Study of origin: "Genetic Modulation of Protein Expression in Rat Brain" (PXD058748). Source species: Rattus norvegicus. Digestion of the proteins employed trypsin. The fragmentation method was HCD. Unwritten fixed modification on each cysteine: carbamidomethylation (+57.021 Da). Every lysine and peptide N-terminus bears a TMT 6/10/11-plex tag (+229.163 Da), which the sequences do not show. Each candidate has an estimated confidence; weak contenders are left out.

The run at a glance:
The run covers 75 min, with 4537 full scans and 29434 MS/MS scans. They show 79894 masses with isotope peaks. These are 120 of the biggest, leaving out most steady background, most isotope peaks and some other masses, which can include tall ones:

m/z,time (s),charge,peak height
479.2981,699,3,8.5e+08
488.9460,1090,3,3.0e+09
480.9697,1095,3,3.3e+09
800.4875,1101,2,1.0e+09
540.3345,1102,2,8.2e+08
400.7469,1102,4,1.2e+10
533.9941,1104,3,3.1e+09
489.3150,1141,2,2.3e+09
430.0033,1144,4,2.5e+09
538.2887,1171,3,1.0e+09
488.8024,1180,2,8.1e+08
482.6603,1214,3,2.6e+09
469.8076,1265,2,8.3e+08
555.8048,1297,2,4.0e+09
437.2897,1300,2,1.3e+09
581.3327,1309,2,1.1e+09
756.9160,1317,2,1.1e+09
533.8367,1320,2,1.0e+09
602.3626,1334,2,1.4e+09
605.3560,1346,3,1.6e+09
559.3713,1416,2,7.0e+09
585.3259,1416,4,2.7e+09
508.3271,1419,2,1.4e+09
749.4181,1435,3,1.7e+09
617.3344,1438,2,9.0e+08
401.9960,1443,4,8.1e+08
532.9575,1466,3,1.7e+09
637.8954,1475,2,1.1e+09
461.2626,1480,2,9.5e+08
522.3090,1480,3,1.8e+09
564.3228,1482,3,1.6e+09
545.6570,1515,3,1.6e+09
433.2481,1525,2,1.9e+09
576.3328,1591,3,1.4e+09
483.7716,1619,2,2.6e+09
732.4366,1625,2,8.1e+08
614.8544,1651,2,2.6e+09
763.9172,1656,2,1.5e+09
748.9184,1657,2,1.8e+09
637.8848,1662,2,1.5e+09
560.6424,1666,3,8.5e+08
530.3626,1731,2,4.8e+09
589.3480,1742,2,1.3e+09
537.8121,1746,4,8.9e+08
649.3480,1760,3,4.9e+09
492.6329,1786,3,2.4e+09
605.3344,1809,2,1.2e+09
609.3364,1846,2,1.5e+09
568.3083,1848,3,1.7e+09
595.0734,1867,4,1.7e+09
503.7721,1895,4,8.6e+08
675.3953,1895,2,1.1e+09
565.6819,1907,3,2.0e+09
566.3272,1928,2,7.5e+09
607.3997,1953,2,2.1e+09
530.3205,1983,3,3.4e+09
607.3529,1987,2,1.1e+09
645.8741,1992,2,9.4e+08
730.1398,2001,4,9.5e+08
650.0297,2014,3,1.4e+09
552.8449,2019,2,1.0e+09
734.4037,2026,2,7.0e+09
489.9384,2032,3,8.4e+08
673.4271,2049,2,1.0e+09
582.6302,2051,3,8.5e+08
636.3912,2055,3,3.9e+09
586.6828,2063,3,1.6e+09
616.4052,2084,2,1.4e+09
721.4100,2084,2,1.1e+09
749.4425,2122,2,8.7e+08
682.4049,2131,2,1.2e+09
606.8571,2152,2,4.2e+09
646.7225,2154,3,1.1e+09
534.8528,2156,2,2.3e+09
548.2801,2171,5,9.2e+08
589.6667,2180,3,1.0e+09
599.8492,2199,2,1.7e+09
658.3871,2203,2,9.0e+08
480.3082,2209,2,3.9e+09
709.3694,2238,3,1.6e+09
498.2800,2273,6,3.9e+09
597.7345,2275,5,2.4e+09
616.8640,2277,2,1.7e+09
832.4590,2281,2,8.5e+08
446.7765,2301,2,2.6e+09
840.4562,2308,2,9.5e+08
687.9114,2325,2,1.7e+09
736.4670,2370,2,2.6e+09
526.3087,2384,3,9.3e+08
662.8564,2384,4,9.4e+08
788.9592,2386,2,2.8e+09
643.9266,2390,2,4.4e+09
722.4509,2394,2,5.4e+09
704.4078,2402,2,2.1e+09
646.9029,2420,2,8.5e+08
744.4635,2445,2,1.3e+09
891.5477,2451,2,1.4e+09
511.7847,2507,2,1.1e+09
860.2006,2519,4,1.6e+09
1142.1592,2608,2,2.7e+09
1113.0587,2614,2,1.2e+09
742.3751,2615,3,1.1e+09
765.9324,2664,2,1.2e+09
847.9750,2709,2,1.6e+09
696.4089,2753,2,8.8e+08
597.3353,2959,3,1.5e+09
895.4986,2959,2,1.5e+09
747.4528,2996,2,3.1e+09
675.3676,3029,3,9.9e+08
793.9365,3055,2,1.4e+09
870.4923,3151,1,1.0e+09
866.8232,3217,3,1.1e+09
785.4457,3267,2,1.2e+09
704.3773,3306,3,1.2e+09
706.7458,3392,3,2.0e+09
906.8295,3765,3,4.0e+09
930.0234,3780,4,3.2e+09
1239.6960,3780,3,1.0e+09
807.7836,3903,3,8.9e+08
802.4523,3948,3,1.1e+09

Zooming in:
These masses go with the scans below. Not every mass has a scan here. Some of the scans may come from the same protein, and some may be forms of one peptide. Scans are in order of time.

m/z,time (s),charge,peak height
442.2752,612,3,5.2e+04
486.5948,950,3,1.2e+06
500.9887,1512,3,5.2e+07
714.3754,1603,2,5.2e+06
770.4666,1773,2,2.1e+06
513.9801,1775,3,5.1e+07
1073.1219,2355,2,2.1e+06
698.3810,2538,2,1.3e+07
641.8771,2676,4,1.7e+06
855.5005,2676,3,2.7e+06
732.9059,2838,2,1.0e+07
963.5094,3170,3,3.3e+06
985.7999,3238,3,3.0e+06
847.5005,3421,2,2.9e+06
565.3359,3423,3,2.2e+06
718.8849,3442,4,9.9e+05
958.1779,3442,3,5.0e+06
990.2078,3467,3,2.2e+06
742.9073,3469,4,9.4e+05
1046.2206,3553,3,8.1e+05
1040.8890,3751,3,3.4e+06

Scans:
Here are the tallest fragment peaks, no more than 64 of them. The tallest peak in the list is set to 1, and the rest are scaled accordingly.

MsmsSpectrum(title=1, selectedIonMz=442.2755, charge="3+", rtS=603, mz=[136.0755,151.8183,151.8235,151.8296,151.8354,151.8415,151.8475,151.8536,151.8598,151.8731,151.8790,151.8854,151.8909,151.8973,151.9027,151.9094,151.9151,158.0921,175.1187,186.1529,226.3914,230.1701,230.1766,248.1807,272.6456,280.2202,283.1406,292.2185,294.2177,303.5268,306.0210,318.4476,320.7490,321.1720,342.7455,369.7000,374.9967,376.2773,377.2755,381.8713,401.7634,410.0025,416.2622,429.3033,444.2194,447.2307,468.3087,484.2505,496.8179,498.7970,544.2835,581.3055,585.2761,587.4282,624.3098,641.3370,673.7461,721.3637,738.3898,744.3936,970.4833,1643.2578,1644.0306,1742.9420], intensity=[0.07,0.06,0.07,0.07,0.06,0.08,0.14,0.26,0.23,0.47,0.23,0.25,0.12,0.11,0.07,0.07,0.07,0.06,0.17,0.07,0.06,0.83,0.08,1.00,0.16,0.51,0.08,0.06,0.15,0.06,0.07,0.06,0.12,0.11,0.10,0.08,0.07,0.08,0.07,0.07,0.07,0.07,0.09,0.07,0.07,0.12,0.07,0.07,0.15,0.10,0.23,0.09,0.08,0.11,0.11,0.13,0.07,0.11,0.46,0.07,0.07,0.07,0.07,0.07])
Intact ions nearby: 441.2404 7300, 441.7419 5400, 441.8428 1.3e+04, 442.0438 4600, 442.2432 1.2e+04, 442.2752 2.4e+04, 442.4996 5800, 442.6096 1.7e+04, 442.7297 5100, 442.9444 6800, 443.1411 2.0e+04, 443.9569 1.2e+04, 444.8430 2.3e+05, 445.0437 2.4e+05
Call: KPPPGGASR, secure
Identified fragments:
| m/z | ion |
|---|---|
| 158.0921 | y1-NH3 |
| 175.1187 | y1 |
| 230.1701 | tag ion |
| 272.6456 | y6^2+ |
| 283.1406 | int(PGGA) |
| 294.2177 | b1^2+ |
| 321.1720 | y7^2+ |
| 342.7455 | b2^2+ |
| 369.7000 | y8^2+ |
| 447.2307 | y5 |
| 468.3087 | b5^2+ |
| 496.8179 | b6^2+ |
| 544.2835 | y6 |
| 587.4282 | b1 |
| 624.3098 | y7-NH3 |
| 641.3370 | y7 |
| 721.3637 | y8-NH3 |
| 738.3898 | y8 |

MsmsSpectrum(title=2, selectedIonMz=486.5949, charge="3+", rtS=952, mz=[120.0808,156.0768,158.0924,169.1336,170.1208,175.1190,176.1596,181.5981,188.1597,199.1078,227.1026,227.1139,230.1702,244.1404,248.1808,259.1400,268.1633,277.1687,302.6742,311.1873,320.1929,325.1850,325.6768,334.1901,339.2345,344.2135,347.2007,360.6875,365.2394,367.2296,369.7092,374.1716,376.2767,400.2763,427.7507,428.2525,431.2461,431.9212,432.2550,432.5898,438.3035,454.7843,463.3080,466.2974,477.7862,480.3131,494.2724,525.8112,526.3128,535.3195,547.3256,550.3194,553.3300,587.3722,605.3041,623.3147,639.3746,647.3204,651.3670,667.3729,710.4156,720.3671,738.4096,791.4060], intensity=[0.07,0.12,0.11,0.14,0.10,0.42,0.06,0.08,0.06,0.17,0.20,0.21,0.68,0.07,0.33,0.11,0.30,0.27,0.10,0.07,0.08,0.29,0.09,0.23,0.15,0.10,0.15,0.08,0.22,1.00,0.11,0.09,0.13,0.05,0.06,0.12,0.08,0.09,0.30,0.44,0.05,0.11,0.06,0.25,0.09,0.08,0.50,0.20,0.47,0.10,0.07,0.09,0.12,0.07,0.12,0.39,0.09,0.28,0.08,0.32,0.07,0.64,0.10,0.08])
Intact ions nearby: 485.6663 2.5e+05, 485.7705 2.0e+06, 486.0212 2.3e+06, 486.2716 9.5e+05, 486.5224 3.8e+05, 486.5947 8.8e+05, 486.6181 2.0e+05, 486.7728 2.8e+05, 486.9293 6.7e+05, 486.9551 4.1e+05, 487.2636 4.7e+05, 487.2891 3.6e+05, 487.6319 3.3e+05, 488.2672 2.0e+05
Call: HVSNAPEFATR, secure
Identified fragments:
| m/z | ion |
|---|---|
| 120.0808 | imm(F) |
| 158.0924 | y1-NH3 |
| 175.1190 | y1 |
| 199.1078 | int(PE-CO) |
| 227.1026 | int(PE) |
| 230.1702 | tag ion |
| 259.1400 | y2-NH3 |
| 268.1633 | b3-H2O^2+ |
| 277.1687 | b3^2+ |
| 325.1850 | b4-H2O^2+ |
| 325.6768 | b4-NH3^2+ |
| 334.1901 | b4^2+ |
| 339.2345 | a1 |
| 347.2007 | y3 |
| 360.6875 | y6^2+ |
| 367.2296 | b1 |
| 369.7092 | b5^2+ |
| 374.1716 | int(PEF) |
| 438.3035 | a2 |
| 466.2974 | b2 |
| 494.2724 | y4 |
| 535.3195 | b3-H2O |
| 553.3300 | b3 |
| 605.3041 | y5-H2O |
| 623.3147 | y5 |
| 639.3746 | a4 |
| 667.3729 | b4 |
| 710.4156 | a5 |
| 720.3671 | y6 |
| 738.4096 | b5 |
| 791.4060 | y7 |

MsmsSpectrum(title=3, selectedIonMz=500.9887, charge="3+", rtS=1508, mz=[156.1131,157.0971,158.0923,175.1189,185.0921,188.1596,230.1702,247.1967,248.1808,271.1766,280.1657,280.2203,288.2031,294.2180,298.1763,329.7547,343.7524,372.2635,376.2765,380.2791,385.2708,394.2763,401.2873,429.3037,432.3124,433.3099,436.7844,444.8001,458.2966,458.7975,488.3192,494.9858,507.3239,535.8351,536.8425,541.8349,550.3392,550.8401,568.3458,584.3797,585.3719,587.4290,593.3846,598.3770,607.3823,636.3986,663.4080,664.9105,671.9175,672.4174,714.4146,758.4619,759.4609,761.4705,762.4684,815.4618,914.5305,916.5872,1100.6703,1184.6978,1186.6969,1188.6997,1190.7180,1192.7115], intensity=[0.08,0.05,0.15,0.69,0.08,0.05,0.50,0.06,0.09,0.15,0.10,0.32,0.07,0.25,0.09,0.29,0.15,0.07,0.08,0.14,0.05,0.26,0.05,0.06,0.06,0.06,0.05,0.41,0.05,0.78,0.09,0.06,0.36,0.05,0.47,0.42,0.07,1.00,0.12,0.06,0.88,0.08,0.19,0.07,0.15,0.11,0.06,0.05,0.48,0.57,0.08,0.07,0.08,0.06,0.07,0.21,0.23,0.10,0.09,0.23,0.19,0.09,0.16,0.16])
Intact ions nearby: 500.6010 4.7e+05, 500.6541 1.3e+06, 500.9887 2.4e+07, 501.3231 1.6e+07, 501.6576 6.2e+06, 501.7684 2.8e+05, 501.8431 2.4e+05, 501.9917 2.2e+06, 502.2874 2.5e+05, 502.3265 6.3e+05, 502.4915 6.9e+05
Call: KVTEPSILR, secure
Identified fragments:
| m/z | ion |
|---|---|
| 157.0971 | int(PS-CO) |
| 158.0923 | y1-NH3 |
| 175.1189 | y1 |
| 185.0921 | int(PS) |
| 230.1702 | tag ion |
| 271.1766 | y2-NH3 |
| 280.1657 | int(PSI-H2O) |
| 288.2031 | y2 |
| 294.2180 | b1^2+ |
| 298.1763 | int(PSI) |
| 343.7524 | b2^2+ |
| 385.2708 | b3-H2O^2+ |
| 394.2763 | b3^2+ |
| 401.2873 | y3 |
| 458.7975 | b4^2+ |
| 488.3192 | y4 |
| 494.9858 | parent-H2O^3+ |
| 507.3239 | b5^2+ |
| 541.8349 | b6-H2O^2+ |
| 550.8401 | b6^2+ |
| 568.3458 | y5-NH3 |
| 585.3719 | y5 |
| 587.4290 | b1 |
| 598.3770 | b7-H2O^2+ |
| 607.3823 | b7^2+ |
| 714.4146 | y6 |
| 815.4618 | y7 |
| 914.5305 | y8 |
| 916.5872 | b4 |
| 1100.6703 | b6 |

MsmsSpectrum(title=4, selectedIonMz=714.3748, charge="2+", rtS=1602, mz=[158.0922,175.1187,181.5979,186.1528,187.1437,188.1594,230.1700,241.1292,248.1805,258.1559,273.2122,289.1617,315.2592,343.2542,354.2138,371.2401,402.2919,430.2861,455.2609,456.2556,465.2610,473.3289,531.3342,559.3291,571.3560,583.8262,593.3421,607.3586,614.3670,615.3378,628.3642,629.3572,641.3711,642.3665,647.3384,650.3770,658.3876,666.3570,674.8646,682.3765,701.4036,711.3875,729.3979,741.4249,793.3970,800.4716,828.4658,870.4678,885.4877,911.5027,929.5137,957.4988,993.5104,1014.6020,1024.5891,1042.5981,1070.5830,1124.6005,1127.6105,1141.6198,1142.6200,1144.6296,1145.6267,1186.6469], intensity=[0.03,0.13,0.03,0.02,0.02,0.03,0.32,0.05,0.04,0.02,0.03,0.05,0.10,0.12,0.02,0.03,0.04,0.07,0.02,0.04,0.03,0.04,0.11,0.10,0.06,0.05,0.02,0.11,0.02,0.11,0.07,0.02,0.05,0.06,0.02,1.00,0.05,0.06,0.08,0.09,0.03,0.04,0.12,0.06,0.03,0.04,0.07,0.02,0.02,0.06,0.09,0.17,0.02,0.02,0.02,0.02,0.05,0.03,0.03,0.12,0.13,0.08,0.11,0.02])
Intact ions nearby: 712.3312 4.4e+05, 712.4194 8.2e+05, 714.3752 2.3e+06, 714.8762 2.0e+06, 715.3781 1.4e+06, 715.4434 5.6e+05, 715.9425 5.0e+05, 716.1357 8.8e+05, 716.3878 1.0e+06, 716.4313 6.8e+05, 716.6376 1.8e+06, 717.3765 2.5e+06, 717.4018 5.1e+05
Call: LSEM[Oxidation]SVTLM[Oxidation]R, secure
Identified fragments:
| m/z | ion |
|---|---|
| 158.0922 | y1-NH3 |
| 175.1187 | y1 |
| 230.1700 | tag ion |
| 258.1559 | y2-CH4SO |
| 315.2592 | a1 |
| 343.2542 | b1 |
| 371.2401 | y3-CH4SO |
| 402.2919 | a2 |
| 430.2861 | b2 |
| 531.3342 | a3 |
| 559.3291 | b3 |
| 571.3560 | y5-CH4SO |
| 642.3665 | b4-CH4SO |
| 658.3876 | y6-CH4SO |
| 682.3765 | parent-CH4SO^2+ |
| 729.3979 | b5-CH4SO |
| 793.3970 | b5 |
| 828.4658 | b6-CH4SO |
| 929.5137 | b7-CH4SO |
| 993.5104 | b7 |
| 1042.5981 | b8-CH4SO |

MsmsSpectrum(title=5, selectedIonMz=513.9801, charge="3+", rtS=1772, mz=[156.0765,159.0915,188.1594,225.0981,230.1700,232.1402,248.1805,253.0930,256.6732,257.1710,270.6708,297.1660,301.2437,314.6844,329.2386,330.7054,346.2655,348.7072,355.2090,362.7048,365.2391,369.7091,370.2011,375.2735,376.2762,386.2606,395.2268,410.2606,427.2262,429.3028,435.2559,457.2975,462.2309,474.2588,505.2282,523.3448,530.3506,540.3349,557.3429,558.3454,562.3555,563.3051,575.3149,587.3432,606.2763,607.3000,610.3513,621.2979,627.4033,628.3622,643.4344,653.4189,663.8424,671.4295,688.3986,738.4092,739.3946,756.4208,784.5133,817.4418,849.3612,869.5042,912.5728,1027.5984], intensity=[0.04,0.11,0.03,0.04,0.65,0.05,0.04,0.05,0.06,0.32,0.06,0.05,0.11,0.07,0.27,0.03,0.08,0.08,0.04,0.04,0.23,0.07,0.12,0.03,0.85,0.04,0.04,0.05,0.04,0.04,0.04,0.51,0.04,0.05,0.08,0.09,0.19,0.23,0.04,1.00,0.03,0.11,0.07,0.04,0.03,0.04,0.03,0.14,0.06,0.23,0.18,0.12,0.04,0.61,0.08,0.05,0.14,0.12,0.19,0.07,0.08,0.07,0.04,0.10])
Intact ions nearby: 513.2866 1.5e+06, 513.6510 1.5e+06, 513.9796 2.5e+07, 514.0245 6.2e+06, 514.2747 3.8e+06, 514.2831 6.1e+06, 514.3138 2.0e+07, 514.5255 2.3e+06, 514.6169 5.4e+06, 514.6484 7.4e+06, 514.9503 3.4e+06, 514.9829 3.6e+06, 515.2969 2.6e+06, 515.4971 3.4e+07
Call: VQTLLQDHK, secure
Identified fragments:
| m/z | ion |
|---|---|
| 225.0981 | int(DH-CO) |
| 230.1700 | tag ion |
| 253.0930 | int(DH) |
| 257.1710 | y2^2+ |
| 301.2437 | a1 |
| 314.6844 | y3^2+ |
| 329.2386 | b1 |
| 369.7091 | y4-H2O^2+ |
| 370.2011 | y4-NH3^2+ |
| 376.2762 | y1 |
| 429.3028 | a2 |
| 435.2559 | y5^2+ |
| 457.2975 | b2 |
| 530.3506 | a3 |
| 540.3349 | b3-H2O |
| 558.3454 | b3 |
| 610.3513 | y3-H2O |
| 628.3622 | y3 |
| 643.4344 | a4 |
| 653.4189 | b4-H2O |
| 671.4295 | b4 |
| 738.4092 | y4-H2O |
| 739.3946 | y4-NH3 |
| 756.4208 | y4 |
| 784.5133 | b5 |
| 869.5042 | y5 |
| 912.5728 | b6 |
| 1027.5984 | b7 |

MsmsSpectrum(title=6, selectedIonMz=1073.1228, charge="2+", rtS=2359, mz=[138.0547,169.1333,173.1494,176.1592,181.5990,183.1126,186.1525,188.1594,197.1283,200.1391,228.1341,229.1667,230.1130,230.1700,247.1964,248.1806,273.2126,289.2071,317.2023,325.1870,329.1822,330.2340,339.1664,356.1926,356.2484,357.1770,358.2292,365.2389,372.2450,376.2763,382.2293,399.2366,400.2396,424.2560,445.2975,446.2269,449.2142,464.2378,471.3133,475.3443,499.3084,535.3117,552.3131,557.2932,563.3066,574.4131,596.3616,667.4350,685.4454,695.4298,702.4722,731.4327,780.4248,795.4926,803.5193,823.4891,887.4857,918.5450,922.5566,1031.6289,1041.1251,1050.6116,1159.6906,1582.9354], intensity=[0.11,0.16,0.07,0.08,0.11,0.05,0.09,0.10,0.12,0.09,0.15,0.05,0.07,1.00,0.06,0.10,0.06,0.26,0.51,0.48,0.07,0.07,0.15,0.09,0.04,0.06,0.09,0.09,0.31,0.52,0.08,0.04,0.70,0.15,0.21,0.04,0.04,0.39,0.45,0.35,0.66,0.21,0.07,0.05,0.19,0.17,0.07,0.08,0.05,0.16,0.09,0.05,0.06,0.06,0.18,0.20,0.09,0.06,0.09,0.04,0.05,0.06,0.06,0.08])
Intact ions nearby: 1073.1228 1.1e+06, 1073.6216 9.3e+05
Call: SM[Oxidation]VPVQVQLDTQVVK, secure
Identified fragments:
| m/z | ion |
|---|---|
| 230.1700 | tag ion |
| 289.2071 | a1 |
| 317.2023 | b1 |
| 325.1870 | int(PVQ) |
| 329.1822 | int(TQV) |
| 356.1926 | int(QVQ) |
| 357.1770 | int(QLD) |
| 376.2763 | y1 |
| 400.2396 | b2-CH4SO |
| 424.2560 | int(VPVQ) |
| 446.2269 | b2-H2O |
| 464.2378 | b2 |
| 475.3443 | y2 |
| 499.3084 | b3-CH4SO |
| 535.3117 | a3 |
| 552.3131 | int(PVQVQ) |
| 563.3066 | b3 |
| 574.4131 | y3 |
| 596.3616 | b4-CH4SO |
| 685.4454 | y4-NH3 |
| 695.4298 | b5-CH4SO |
| 702.4722 | y4 |
| 803.5193 | y5 |
| 823.4891 | b6-CH4SO |
| 887.4857 | b6 |
| 918.5450 | y6 |
| 922.5566 | b7-CH4SO |
| 1031.6289 | y7 |
| 1041.1251 | parent-CH4SO^2+ |
| 1050.6116 | b8-CH4SO |
| 1159.6906 | y8 |
| 1582.9354 | y12 |

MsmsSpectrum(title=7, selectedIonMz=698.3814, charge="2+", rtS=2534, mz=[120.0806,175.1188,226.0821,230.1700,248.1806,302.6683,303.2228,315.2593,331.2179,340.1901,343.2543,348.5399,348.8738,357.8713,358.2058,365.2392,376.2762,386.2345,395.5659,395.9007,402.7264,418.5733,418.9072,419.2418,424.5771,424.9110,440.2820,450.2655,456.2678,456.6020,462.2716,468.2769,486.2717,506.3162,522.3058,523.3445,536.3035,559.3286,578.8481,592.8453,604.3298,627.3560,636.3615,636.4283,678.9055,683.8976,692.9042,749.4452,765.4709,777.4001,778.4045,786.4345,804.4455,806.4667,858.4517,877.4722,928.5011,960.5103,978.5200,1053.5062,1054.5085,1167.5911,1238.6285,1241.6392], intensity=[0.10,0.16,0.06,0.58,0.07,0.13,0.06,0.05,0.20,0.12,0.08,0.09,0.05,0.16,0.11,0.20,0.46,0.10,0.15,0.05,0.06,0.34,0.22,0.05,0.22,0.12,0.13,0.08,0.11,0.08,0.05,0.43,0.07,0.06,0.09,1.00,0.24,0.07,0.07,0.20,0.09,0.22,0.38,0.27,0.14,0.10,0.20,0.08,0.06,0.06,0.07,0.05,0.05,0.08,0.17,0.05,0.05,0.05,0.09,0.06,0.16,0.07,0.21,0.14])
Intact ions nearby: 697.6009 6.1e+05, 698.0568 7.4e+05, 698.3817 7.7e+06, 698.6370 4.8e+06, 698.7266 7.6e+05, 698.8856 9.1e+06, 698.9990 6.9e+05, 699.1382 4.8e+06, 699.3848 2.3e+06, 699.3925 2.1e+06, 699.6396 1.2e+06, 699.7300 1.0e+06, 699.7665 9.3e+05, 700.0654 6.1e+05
Against scan 4, this peptide measures about 31.99 Da lighter. Recurring here: that scan's b1, b3 and y1.
Call: LSEMSVTLMR, probable
Identified fragments:
| m/z | ion |
|---|---|
| 175.1188 | y1 |
| 230.1700 | tag ion |
| 315.2593 | a1 |
| 343.2543 | b1 |
| 419.2418 | y3 |
| 559.3286 | b3 |
| 777.4001 | b5 |
| 858.4517 | b6-H2O |
| 1053.5062 | y9 |

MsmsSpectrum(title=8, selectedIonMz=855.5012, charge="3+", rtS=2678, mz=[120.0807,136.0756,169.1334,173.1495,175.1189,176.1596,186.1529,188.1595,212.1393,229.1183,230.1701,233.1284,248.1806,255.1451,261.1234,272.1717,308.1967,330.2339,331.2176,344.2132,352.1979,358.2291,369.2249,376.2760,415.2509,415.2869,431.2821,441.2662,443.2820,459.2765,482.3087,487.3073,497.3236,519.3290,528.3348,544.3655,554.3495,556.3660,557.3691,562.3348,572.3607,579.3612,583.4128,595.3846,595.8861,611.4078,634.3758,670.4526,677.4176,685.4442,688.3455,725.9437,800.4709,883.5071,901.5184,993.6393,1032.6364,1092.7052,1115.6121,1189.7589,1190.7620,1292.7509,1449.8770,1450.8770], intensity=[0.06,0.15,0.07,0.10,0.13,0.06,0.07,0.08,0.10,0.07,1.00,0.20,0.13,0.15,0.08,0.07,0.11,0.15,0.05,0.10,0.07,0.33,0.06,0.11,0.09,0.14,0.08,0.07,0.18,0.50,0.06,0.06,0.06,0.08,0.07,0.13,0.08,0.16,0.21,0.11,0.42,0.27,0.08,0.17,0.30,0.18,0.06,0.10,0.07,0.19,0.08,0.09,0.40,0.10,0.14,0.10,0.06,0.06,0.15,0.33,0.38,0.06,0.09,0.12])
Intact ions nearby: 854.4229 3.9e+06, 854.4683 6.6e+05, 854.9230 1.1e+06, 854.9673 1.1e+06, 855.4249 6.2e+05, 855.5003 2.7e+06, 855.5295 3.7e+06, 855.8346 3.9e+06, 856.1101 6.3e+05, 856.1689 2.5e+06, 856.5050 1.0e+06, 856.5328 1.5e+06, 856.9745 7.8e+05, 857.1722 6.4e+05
Call: QTIIDTVDPYPVGKPPLPR, secure
Identified fragments:
| m/z | ion |
|---|---|
| 136.0756 | imm(Y) |
| 175.1189 | y1 |
| 229.1183 | int(ID) |
| 230.1701 | tag ion |
| 233.1284 | int(PY-CO) |
| 255.1451 | y2-NH3 |
| 261.1234 | int(PY) |
| 272.1717 | y2 |
| 308.1967 | int(PPL) |
| 330.2339 | a1 |
| 358.2291 | b1 |
| 415.2869 | int(GK) |
| 431.2821 | a2 |
| 441.2662 | b2-H2O |
| 459.2765 | b2 |
| 482.3087 | y4 |
| 497.3236 | y7^2+ |
| 544.3655 | a3 |
| 554.3495 | b3-H2O |
| 562.3348 | y5-NH3 |
| 572.3607 | b3 |
| 579.3612 | y5 |
| 595.3846 | y9^2+ |
| 611.4078 | int(PVGK) |
| 685.4442 | b4 |
| 800.4709 | b5 |
| 883.5071 | b6-H2O |
| 901.5184 | b6 |
| 993.6393 | y7 |
| 1092.7052 | y8 |
| 1115.6121 | b8 |
| 1189.7589 | y9 |
| 1190.7620 | y9 iso1 |
| 1449.8770 | y11 |
| 1450.8770 | y11 iso1 |

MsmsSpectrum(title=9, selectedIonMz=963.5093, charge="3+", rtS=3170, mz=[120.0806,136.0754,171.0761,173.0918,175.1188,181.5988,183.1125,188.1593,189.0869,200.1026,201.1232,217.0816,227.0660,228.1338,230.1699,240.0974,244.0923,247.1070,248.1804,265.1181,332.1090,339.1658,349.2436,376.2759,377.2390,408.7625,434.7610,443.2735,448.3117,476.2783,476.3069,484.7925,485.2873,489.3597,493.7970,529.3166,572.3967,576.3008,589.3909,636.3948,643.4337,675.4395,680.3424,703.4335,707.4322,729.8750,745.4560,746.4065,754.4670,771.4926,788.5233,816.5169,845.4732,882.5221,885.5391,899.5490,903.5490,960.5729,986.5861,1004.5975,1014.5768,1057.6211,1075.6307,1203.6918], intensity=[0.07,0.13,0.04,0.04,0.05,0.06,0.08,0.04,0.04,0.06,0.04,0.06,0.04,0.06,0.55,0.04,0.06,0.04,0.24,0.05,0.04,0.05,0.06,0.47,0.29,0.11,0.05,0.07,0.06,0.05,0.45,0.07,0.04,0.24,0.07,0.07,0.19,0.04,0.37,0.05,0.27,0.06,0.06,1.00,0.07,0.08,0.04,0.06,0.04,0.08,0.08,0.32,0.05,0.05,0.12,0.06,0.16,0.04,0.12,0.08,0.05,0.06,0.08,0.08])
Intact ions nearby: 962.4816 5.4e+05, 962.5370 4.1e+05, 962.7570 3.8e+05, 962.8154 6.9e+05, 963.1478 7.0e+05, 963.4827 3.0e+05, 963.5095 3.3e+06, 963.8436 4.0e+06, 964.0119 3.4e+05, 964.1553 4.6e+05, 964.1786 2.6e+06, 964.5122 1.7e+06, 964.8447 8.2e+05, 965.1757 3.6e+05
Call: FVLNLSTAQVEYSEDQQAM[Oxidation]LK, secure
Identified fragments:
| m/z | ion |
|---|---|
| 120.0806 | imm(F) |
| 136.0754 | imm(Y) |
| 171.0761 | int(ST-H2O) |
| 173.0918 | int(TA) |
| 183.1125 | int(LS-H2O) |
| 189.0869 | int(ST) |
| 200.1026 | int(AQ) |
| 201.1232 | int(LS) |
| 217.0816 | int(SE) |
| 228.1338 | int(LN) |
| 230.1699 | tag ion |
| 244.0923 | int(DQ) |
| 332.1090 | int(SED) |
| 349.2436 | a1 |
| 376.2759 | y1 |
| 377.2390 | b1 |
| 448.3117 | a2 |
| 476.3069 | b2 |
| 489.3597 | y2 |
| 572.3967 | y3-CH4SO |
| 589.3909 | b3 |
| 636.3948 | y3 |
| 643.4337 | y4-CH4SO |
| 675.4395 | a4 |
| 703.4335 | b4 |
| 707.4322 | y4 |
| 771.4926 | y5-CH4SO |
| 788.5233 | a5 |
| 816.5169 | b5 |
| 885.5391 | b6-H2O |
| 899.5490 | y6-CH4SO |
| 903.5490 | b6 |
| 986.5861 | b7-H2O |
| 1004.5975 | b7 |
| 1014.5768 | y7-CH4SO |
| 1057.6211 | b8-H2O |
| 1075.6307 | b8 |
| 1203.6918 | b9 |

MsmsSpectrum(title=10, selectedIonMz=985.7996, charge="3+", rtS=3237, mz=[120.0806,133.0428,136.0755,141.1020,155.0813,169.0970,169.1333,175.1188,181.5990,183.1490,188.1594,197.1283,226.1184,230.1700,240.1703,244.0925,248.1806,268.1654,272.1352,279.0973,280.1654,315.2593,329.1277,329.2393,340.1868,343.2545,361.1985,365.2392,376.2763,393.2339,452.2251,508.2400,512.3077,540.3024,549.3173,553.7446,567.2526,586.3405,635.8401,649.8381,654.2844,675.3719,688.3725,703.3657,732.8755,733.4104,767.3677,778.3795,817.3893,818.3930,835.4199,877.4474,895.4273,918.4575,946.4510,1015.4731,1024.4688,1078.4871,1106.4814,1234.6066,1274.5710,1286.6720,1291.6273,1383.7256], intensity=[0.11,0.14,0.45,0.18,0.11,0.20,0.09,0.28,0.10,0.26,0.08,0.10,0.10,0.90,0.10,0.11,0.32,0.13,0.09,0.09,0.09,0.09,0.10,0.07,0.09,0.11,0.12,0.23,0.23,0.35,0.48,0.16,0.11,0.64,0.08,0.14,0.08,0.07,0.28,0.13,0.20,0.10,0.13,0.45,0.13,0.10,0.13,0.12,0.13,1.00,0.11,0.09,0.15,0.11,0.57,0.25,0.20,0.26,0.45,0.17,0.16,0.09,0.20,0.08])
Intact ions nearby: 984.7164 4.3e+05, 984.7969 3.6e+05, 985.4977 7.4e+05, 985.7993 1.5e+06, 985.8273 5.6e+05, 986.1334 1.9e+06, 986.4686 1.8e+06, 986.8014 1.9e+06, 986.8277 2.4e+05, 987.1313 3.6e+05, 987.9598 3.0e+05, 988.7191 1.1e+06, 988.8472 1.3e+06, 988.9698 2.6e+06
Call: YFYDQCPAVAGYGPIEQLSDYNR, secure
Identified fragments:
| m/z | ion |
|---|---|
| 120.0806 | imm(F) |
| 133.0428 | imm(C(cam)) |
| 136.0755 | imm(Y) |
| 141.1020 | int(PA-CO) |
| 155.0813 | int(GP) |
| 169.0970 | int(PA) |
| 175.1188 | y1 |
| 230.1700 | tag ion |
| 244.0925 | int(DQ) |
| 268.1654 | int(PAV) |
| 272.1352 | y2-NH3 |
| 279.0973 | int(YD) |
| 329.1277 | int(CPA) |
| 340.1868 | int(PIE) |
| 365.2392 | a1 |
| 393.2339 | b1 |
| 452.2251 | y3 |
| 512.3077 | a2 |
| 540.3024 | b2 |
| 567.2526 | y4 |
| 654.2844 | y5 |
| 675.3719 | a3 |
| 703.3657 | b3 |
| 767.3677 | y6 |
| 818.3930 | b4 |
| 895.4273 | y7 |
| 918.4575 | a5 |
| 946.4510 | b5 |
| 1024.4688 | y8 |
| 1078.4871 | a6 |
| 1106.4814 | b6 |
| 1234.6066 | y10 |
| 1274.5710 | b8 |
| 1291.6273 | y11 |

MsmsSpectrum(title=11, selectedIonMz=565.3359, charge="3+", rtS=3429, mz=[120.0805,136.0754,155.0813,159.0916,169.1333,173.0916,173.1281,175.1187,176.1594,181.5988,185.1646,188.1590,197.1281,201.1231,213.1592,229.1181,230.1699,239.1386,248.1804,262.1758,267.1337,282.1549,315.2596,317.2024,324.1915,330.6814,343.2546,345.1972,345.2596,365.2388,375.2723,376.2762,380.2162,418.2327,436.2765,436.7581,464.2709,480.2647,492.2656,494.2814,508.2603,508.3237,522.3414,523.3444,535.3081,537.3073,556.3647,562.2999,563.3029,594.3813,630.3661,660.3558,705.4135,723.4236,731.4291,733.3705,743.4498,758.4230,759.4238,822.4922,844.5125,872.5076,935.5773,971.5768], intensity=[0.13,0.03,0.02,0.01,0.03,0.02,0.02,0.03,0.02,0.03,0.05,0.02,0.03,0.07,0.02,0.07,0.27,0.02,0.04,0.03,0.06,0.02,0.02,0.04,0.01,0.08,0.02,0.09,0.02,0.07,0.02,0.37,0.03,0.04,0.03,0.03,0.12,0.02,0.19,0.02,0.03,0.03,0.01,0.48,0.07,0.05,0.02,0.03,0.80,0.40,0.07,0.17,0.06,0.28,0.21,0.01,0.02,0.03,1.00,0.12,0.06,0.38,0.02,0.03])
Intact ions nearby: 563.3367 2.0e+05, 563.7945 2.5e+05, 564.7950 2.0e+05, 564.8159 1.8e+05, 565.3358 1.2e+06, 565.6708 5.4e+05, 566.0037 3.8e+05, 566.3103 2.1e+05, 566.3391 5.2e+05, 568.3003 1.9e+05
Call: DFAPVIVEAFK, secure
Identified fragments:
| m/z | ion |
|---|---|
| 120.0805 | imm(F) |
| 169.1333 | int(PV-CO) |
| 185.1646 | int(VI-CO) |
| 197.1281 | int(PV) |
| 201.1231 | int(VE-CO) |
| 213.1592 | int(VI) |
| 229.1181 | int(VE) |
| 230.1699 | tag ion |
| 262.1758 | y2^2+ |
| 317.2024 | a1 |
| 345.1972 | b1 |
| 376.2762 | y1 |
| 464.2709 | a2 |
| 492.2656 | b2 |
| 523.3444 | y2 |
| 535.3081 | a3 |
| 563.3029 | b3 |
| 594.3813 | y3 |
| 660.3558 | b4 |
| 705.4135 | y4-H2O |
| 723.4236 | y4 |
| 731.4291 | a5 |
| 759.4238 | b5 |
| 822.4922 | y5 |
| 844.5125 | a6 |
| 872.5076 | b6 |
| 935.5773 | y6 |
| 971.5768 | b7 |

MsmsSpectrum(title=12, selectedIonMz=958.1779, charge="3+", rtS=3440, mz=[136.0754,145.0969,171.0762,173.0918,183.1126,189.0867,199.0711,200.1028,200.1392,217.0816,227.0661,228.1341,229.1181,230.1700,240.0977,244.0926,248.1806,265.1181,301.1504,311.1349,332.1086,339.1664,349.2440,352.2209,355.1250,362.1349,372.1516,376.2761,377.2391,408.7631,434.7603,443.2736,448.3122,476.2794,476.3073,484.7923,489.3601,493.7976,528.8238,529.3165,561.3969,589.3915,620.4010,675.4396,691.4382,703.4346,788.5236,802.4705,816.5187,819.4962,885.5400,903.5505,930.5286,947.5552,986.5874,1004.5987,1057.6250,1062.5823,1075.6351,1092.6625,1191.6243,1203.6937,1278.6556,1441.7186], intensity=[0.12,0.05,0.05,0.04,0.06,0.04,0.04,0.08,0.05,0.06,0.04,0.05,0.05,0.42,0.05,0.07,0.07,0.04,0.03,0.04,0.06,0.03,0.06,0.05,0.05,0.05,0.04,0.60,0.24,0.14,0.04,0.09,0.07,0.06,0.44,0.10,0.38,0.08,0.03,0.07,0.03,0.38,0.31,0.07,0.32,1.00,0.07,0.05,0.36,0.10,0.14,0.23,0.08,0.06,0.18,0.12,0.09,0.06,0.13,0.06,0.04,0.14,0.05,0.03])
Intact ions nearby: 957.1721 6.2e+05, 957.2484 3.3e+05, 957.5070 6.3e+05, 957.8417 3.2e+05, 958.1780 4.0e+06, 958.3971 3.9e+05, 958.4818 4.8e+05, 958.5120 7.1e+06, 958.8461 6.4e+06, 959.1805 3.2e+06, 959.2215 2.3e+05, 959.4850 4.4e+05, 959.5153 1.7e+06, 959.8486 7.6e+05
Compared with scan 9, the neutral mass is about 15.99 Da lighter. Shared peaks include that scan's b4, b5, b6, b7, b8, b9, y1 and y2. Moved by the same mass: scan 9's y3 to 620.4010, y4 to 691.4382.
Call: FVLNLSTAQVEYSEDQQAMLK, secure
Identified fragments:
| m/z | ion |
|---|---|
| 136.0754 | imm(Y) |
| 145.0969 | int(TA-CO) |
| 171.0762 | int(ST-H2O) |
| 173.0918 | int(TA) |
| 189.0867 | int(ST) |
| 199.0711 | int(SE-H2O) |
| 200.1028 | int(AQ) |
| 200.1392 | int(LN-CO) |
| 217.0816 | int(SE) |
| 228.1341 | int(LN) |
| 229.1181 | int(VE) |
| 230.1700 | tag ion |
| 244.0926 | int(DQ) |
| 301.1504 | int(TAQ) |
| 332.1086 | int(SED) |
| 349.2440 | a1 |
| 372.1516 | int(DQQ) |
| 376.2761 | y1 |
| 377.2391 | b1 |
| 448.3122 | a2 |
| 476.3073 | b2 |
| 489.3601 | y2 |
| 561.3969 | a3 |
| 589.3915 | b3 |
| 620.4010 | y3 |
| 675.4396 | a4 |
| 691.4382 | y4 |
| 703.4346 | b4 |
| 788.5236 | a5 |
| 802.4705 | y5-NH3 |
| 816.5187 | b5 |
| 819.4962 | y5 |
| 885.5400 | b6-H2O |
| 903.5505 | b6 |
| 930.5286 | y6-NH3 |
| 947.5552 | y6 |
| 986.5874 | b7-H2O |
| 1004.5987 | b7 |
| 1057.6250 | b8-H2O |
| 1062.5823 | y7 |
| 1075.6351 | b8 |
| 1191.6243 | y8 |
| 1203.6937 | b9 |
| 1278.6556 | y9 |
| 1441.7186 | y10 |

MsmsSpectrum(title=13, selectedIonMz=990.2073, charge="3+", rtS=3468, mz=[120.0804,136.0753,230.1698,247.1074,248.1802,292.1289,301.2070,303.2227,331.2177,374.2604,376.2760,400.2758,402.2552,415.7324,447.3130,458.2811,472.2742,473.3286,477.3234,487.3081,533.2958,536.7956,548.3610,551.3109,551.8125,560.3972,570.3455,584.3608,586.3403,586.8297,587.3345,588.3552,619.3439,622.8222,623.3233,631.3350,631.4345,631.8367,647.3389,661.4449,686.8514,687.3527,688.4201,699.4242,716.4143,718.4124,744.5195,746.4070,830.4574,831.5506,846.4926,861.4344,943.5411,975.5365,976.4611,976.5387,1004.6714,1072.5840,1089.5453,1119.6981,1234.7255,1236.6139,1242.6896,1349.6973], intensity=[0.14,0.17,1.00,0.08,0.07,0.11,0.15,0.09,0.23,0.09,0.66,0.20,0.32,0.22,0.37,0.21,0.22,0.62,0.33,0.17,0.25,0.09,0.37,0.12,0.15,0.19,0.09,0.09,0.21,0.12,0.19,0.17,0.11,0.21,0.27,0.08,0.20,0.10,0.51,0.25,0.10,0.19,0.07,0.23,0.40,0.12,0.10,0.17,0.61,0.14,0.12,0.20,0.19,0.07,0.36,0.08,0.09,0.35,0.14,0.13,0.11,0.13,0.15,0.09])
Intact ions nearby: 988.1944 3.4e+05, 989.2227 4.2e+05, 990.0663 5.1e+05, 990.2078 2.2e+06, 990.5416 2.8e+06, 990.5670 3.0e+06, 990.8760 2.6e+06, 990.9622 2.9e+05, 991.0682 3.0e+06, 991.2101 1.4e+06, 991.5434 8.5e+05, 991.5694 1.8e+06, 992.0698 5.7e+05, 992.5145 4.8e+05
Call: AVSTQNLELGLMTYDGNTGLLATK, secure
Identified fragments:
| m/z | ion |
|---|---|
| 136.0753 | imm(Y) |
| 230.1698 | tag ion |
| 301.2070 | b1 |
| 376.2760 | y1 |
| 400.2758 | b2 |
| 477.3234 | y2 |
| 487.3081 | b3 |
| 548.3610 | y3 |
| 570.3455 | b4-H2O |
| 588.3552 | b4 |
| 661.4449 | y4 |
| 688.4201 | a5 |
| 716.4143 | b5 |
| 830.4574 | b6 |
| 831.5506 | y6 |
| 943.5411 | b7 |
| 1072.5840 | b8 |
| 1242.6896 | b10 |

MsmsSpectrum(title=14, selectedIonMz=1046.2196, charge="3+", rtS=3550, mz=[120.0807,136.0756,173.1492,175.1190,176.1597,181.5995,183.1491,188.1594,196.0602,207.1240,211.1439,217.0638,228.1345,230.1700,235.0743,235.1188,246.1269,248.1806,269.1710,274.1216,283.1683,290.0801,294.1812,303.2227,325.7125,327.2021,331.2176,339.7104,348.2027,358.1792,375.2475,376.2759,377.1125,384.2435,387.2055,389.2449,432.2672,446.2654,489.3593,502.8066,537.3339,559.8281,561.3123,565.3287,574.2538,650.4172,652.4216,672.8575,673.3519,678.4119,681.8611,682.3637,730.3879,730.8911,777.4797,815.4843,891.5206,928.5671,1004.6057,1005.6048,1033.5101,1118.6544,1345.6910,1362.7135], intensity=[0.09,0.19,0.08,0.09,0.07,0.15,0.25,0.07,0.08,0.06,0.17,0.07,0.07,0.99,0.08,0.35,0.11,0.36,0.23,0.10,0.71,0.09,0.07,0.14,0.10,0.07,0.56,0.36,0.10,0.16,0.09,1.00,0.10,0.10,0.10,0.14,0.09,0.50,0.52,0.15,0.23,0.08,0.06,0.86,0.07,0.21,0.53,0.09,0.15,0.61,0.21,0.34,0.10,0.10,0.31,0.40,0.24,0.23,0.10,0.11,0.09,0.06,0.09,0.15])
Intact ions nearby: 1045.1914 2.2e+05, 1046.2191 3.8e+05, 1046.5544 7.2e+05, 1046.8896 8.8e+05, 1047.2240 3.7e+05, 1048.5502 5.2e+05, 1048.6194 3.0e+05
Call: TPHLVNLNEDPLM[Oxidation]SECLLYYIK, secure
Identified fragments:
| m/z | ion |
|---|---|
| 136.0756 | imm(Y) |
| 183.1491 | int(PL-CO) |
| 207.1240 | int(PH-CO) |
| 211.1439 | int(PL) |
| 217.0638 | int(M[Oxidation]S-H2O) |
| 228.1345 | int(NL) |
| 230.1700 | tag ion |
| 235.0743 | int(M[Oxidation]S) |
| 235.1188 | int(PH) |
| 246.1269 | int(CL-CO) |
| 274.1216 | int(CL) |
| 283.1683 | b3^2+ |
| 290.0801 | int(EC) |
| 303.2227 | a1 |
| 327.2021 | int(LVN) |
| 331.2176 | b1 |
| 339.7104 | b4^2+ |
| 348.2027 | int(PHL) |
| 358.1792 | int(PLM[Oxidation]) |
| 376.2759 | y1 |
| 377.1125 | int(SEC) |
| 387.2055 | int(CLL) |
| 389.2449 | b5^2+ |
| 446.2654 | b6^2+ |
| 489.3593 | y2 |
| 502.8066 | b7^2+ |
| 537.3339 | a3 |
| 559.8281 | b8^2+ |
| 561.3123 | int(PHLVN) |
| 565.3287 | b3 |
| 574.2538 | int(PLM[Oxidation]SE) |
| 650.4172 | a4 |
| 652.4216 | y3 |
| 672.8575 | b10-H2O^2+ |
| 673.3519 | b10-NH3^2+ |
| 678.4119 | b4 |
| 681.8611 | b10^2+ |
| 682.3637 | b10^2+ iso1 |
| 730.3879 | b11^2+ |
| 730.8911 | b11^2+ iso1 |
| 777.4797 | b5 |
| 815.4843 | y4 |
| 891.5206 | b6 |
| 928.5671 | y5 |
| 1004.6057 | b7 |
| 1005.6048 | b7 iso1 |
| 1118.6544 | b8 |
| 1345.6910 | b10-NH3 |
| 1362.7135 | b10 |

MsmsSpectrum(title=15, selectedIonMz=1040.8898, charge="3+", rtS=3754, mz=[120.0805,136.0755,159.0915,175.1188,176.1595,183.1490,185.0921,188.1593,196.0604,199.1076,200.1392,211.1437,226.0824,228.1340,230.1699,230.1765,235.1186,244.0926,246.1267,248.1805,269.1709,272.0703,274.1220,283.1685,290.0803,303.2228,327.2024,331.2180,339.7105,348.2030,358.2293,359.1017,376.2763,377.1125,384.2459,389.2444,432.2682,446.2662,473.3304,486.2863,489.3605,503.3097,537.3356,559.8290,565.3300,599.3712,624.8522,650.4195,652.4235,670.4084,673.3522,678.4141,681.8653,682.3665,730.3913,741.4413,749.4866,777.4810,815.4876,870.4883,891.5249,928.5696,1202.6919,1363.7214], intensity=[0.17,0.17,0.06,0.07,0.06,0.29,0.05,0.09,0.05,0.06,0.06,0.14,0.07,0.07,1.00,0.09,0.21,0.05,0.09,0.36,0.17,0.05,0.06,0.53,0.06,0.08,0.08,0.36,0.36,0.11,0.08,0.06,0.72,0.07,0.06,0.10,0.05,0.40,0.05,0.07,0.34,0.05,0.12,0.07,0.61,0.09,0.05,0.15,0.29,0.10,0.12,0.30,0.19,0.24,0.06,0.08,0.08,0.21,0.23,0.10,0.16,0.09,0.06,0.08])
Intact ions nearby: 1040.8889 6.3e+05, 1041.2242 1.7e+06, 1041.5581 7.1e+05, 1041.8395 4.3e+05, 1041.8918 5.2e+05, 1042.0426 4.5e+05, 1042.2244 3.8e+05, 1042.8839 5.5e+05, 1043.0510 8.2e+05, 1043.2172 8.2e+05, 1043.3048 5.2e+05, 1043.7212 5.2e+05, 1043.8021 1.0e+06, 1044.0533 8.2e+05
Relative to scan 14, this peptide measures about 15.99 Da lighter. The peaks in common include that scan's b8^2+, b10^2+, b11^2+, y1, y2, y3, y4 and y5.
Call: TPHLVNLNEDPLMSECLLYYIK, secure
Identified fragments:
| m/z | ion |
|---|---|
| 136.0755 | imm(Y) |
| 183.1490 | int(PL-CO) |
| 200.1392 | int(NL-CO) |
| 211.1437 | int(PL) |
| 226.0824 | int(NE-H2O) |
| 228.1340 | int(NL) |
| 230.1699 | tag ion |
| 235.1186 | int(PH) |
| 244.0926 | int(NE) |
| 246.1267 | int(CL-CO) |
| 272.0703 | int(EC-H2O) |
| 274.1220 | int(CL) |
| 283.1685 | b3^2+ |
| 290.0803 | int(EC) |
| 303.2228 | a1 |
| 327.2024 | int(LVN) |
| 331.2180 | b1 |
| 339.7105 | b4^2+ |
| 348.2030 | int(PHL) |
| 359.1017 | int(SEC-H2O) |
| 376.2763 | y1 |
| 377.1125 | int(SEC) |
| 389.2444 | b5^2+ |
| 446.2662 | b6^2+ |
| 489.3605 | y2 |
| 537.3356 | a3 |
| 559.8290 | b8^2+ |
| 565.3300 | b3 |
| 650.4195 | a4 |
| 652.4235 | y3 |
| 673.3522 | b10-NH3^2+ |
| 678.4141 | b4 |
| 681.8653 | b10^2+ |
| 682.3665 | b10^2+ iso1 |
| 730.3913 | b11^2+ |
| 749.4866 | a5 |
| 777.4810 | b5 |
| 815.4876 | y4 |
| 891.5249 | b6 |
| 928.5696 | y5 |

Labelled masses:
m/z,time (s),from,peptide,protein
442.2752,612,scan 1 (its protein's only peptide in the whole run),KPPPGGASR,Chrm4 (rests on one peptide)
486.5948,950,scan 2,HVSNAPEFATR,Slc25a51
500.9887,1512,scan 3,KVTEPSILR,Kif1a
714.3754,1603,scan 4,LSEM[Oxidation]SVTLM[Oxidation]R,Kif1a
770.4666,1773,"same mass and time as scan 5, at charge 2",VQTLLQDHK,Slc25a51
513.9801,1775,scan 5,VQTLLQDHK,Slc25a51
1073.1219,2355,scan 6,SM[Oxidation]VPVQVQLDTQVVK,Rcc1
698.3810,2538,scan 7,LSEMSVTLMR,Kif1a
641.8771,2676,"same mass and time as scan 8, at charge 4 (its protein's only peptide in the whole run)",QTIIDTVDPYPVGKPPLPR,Rapgef2 (rests on one peptide)
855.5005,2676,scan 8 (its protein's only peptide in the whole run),QTIIDTVDPYPVGKPPLPR,Rapgef2 (rests on one peptide)
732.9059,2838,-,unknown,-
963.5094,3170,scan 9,FVLNLSTAQVEYSEDQQAM[Oxidation]LK,Kif1a
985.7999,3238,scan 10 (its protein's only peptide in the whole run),YFYDQCPAVAGYGPIEQLSDYNR,Uqcrc1 (rests on one peptide)
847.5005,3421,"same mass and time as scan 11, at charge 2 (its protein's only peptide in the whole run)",DFAPVIVEAFK,Regulation of nuclear pre-mRNA domain-containing protein 1A (A6J2K6) (rests on one peptide)
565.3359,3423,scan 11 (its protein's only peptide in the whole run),DFAPVIVEAFK,Regulation of nuclear pre-mRNA domain-containing protein 1A (A6J2K6) (rests on one peptide)
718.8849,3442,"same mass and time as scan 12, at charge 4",FVLNLSTAQVEYSEDQQAMLK,Kif1a
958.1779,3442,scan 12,FVLNLSTAQVEYSEDQQAMLK,Kif1a
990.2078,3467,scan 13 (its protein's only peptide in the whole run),AVSTQNLELGLMTYDGNTGLLATK,Tenm2 (rests on one peptide)
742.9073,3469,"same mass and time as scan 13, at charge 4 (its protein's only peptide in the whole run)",AVSTQNLELGLMTYDGNTGLLATK,Tenm2 (rests on one peptide)
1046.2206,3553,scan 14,TPHLVNLNEDPLM[Oxidation]SECLLYYIK,Kif1a (or a close relative)
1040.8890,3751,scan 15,TPHLVNLNEDPLMSECLLYYIK,Kif1a (or a close relative)

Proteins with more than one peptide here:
- Scans 2 and 5: 2 peptides of Mitochondrial nicotinamide adenine dinucleotide transporter SLC25A51 (Slc25a51, Q52KK3). These scans cover residues 112-122 and 142-150 of its 298 residues.
- Scans 3, 4, 7, 9, 12, 14 and 15: 4 peptides of Kinesin-like protein KIF1A (Kif1a, F1M4A4). These scans cover residues 500-521, 580-588, 1498-1507 and 1634-1654 of its 1707 residues. 1 of the peptides could also come from a close relative.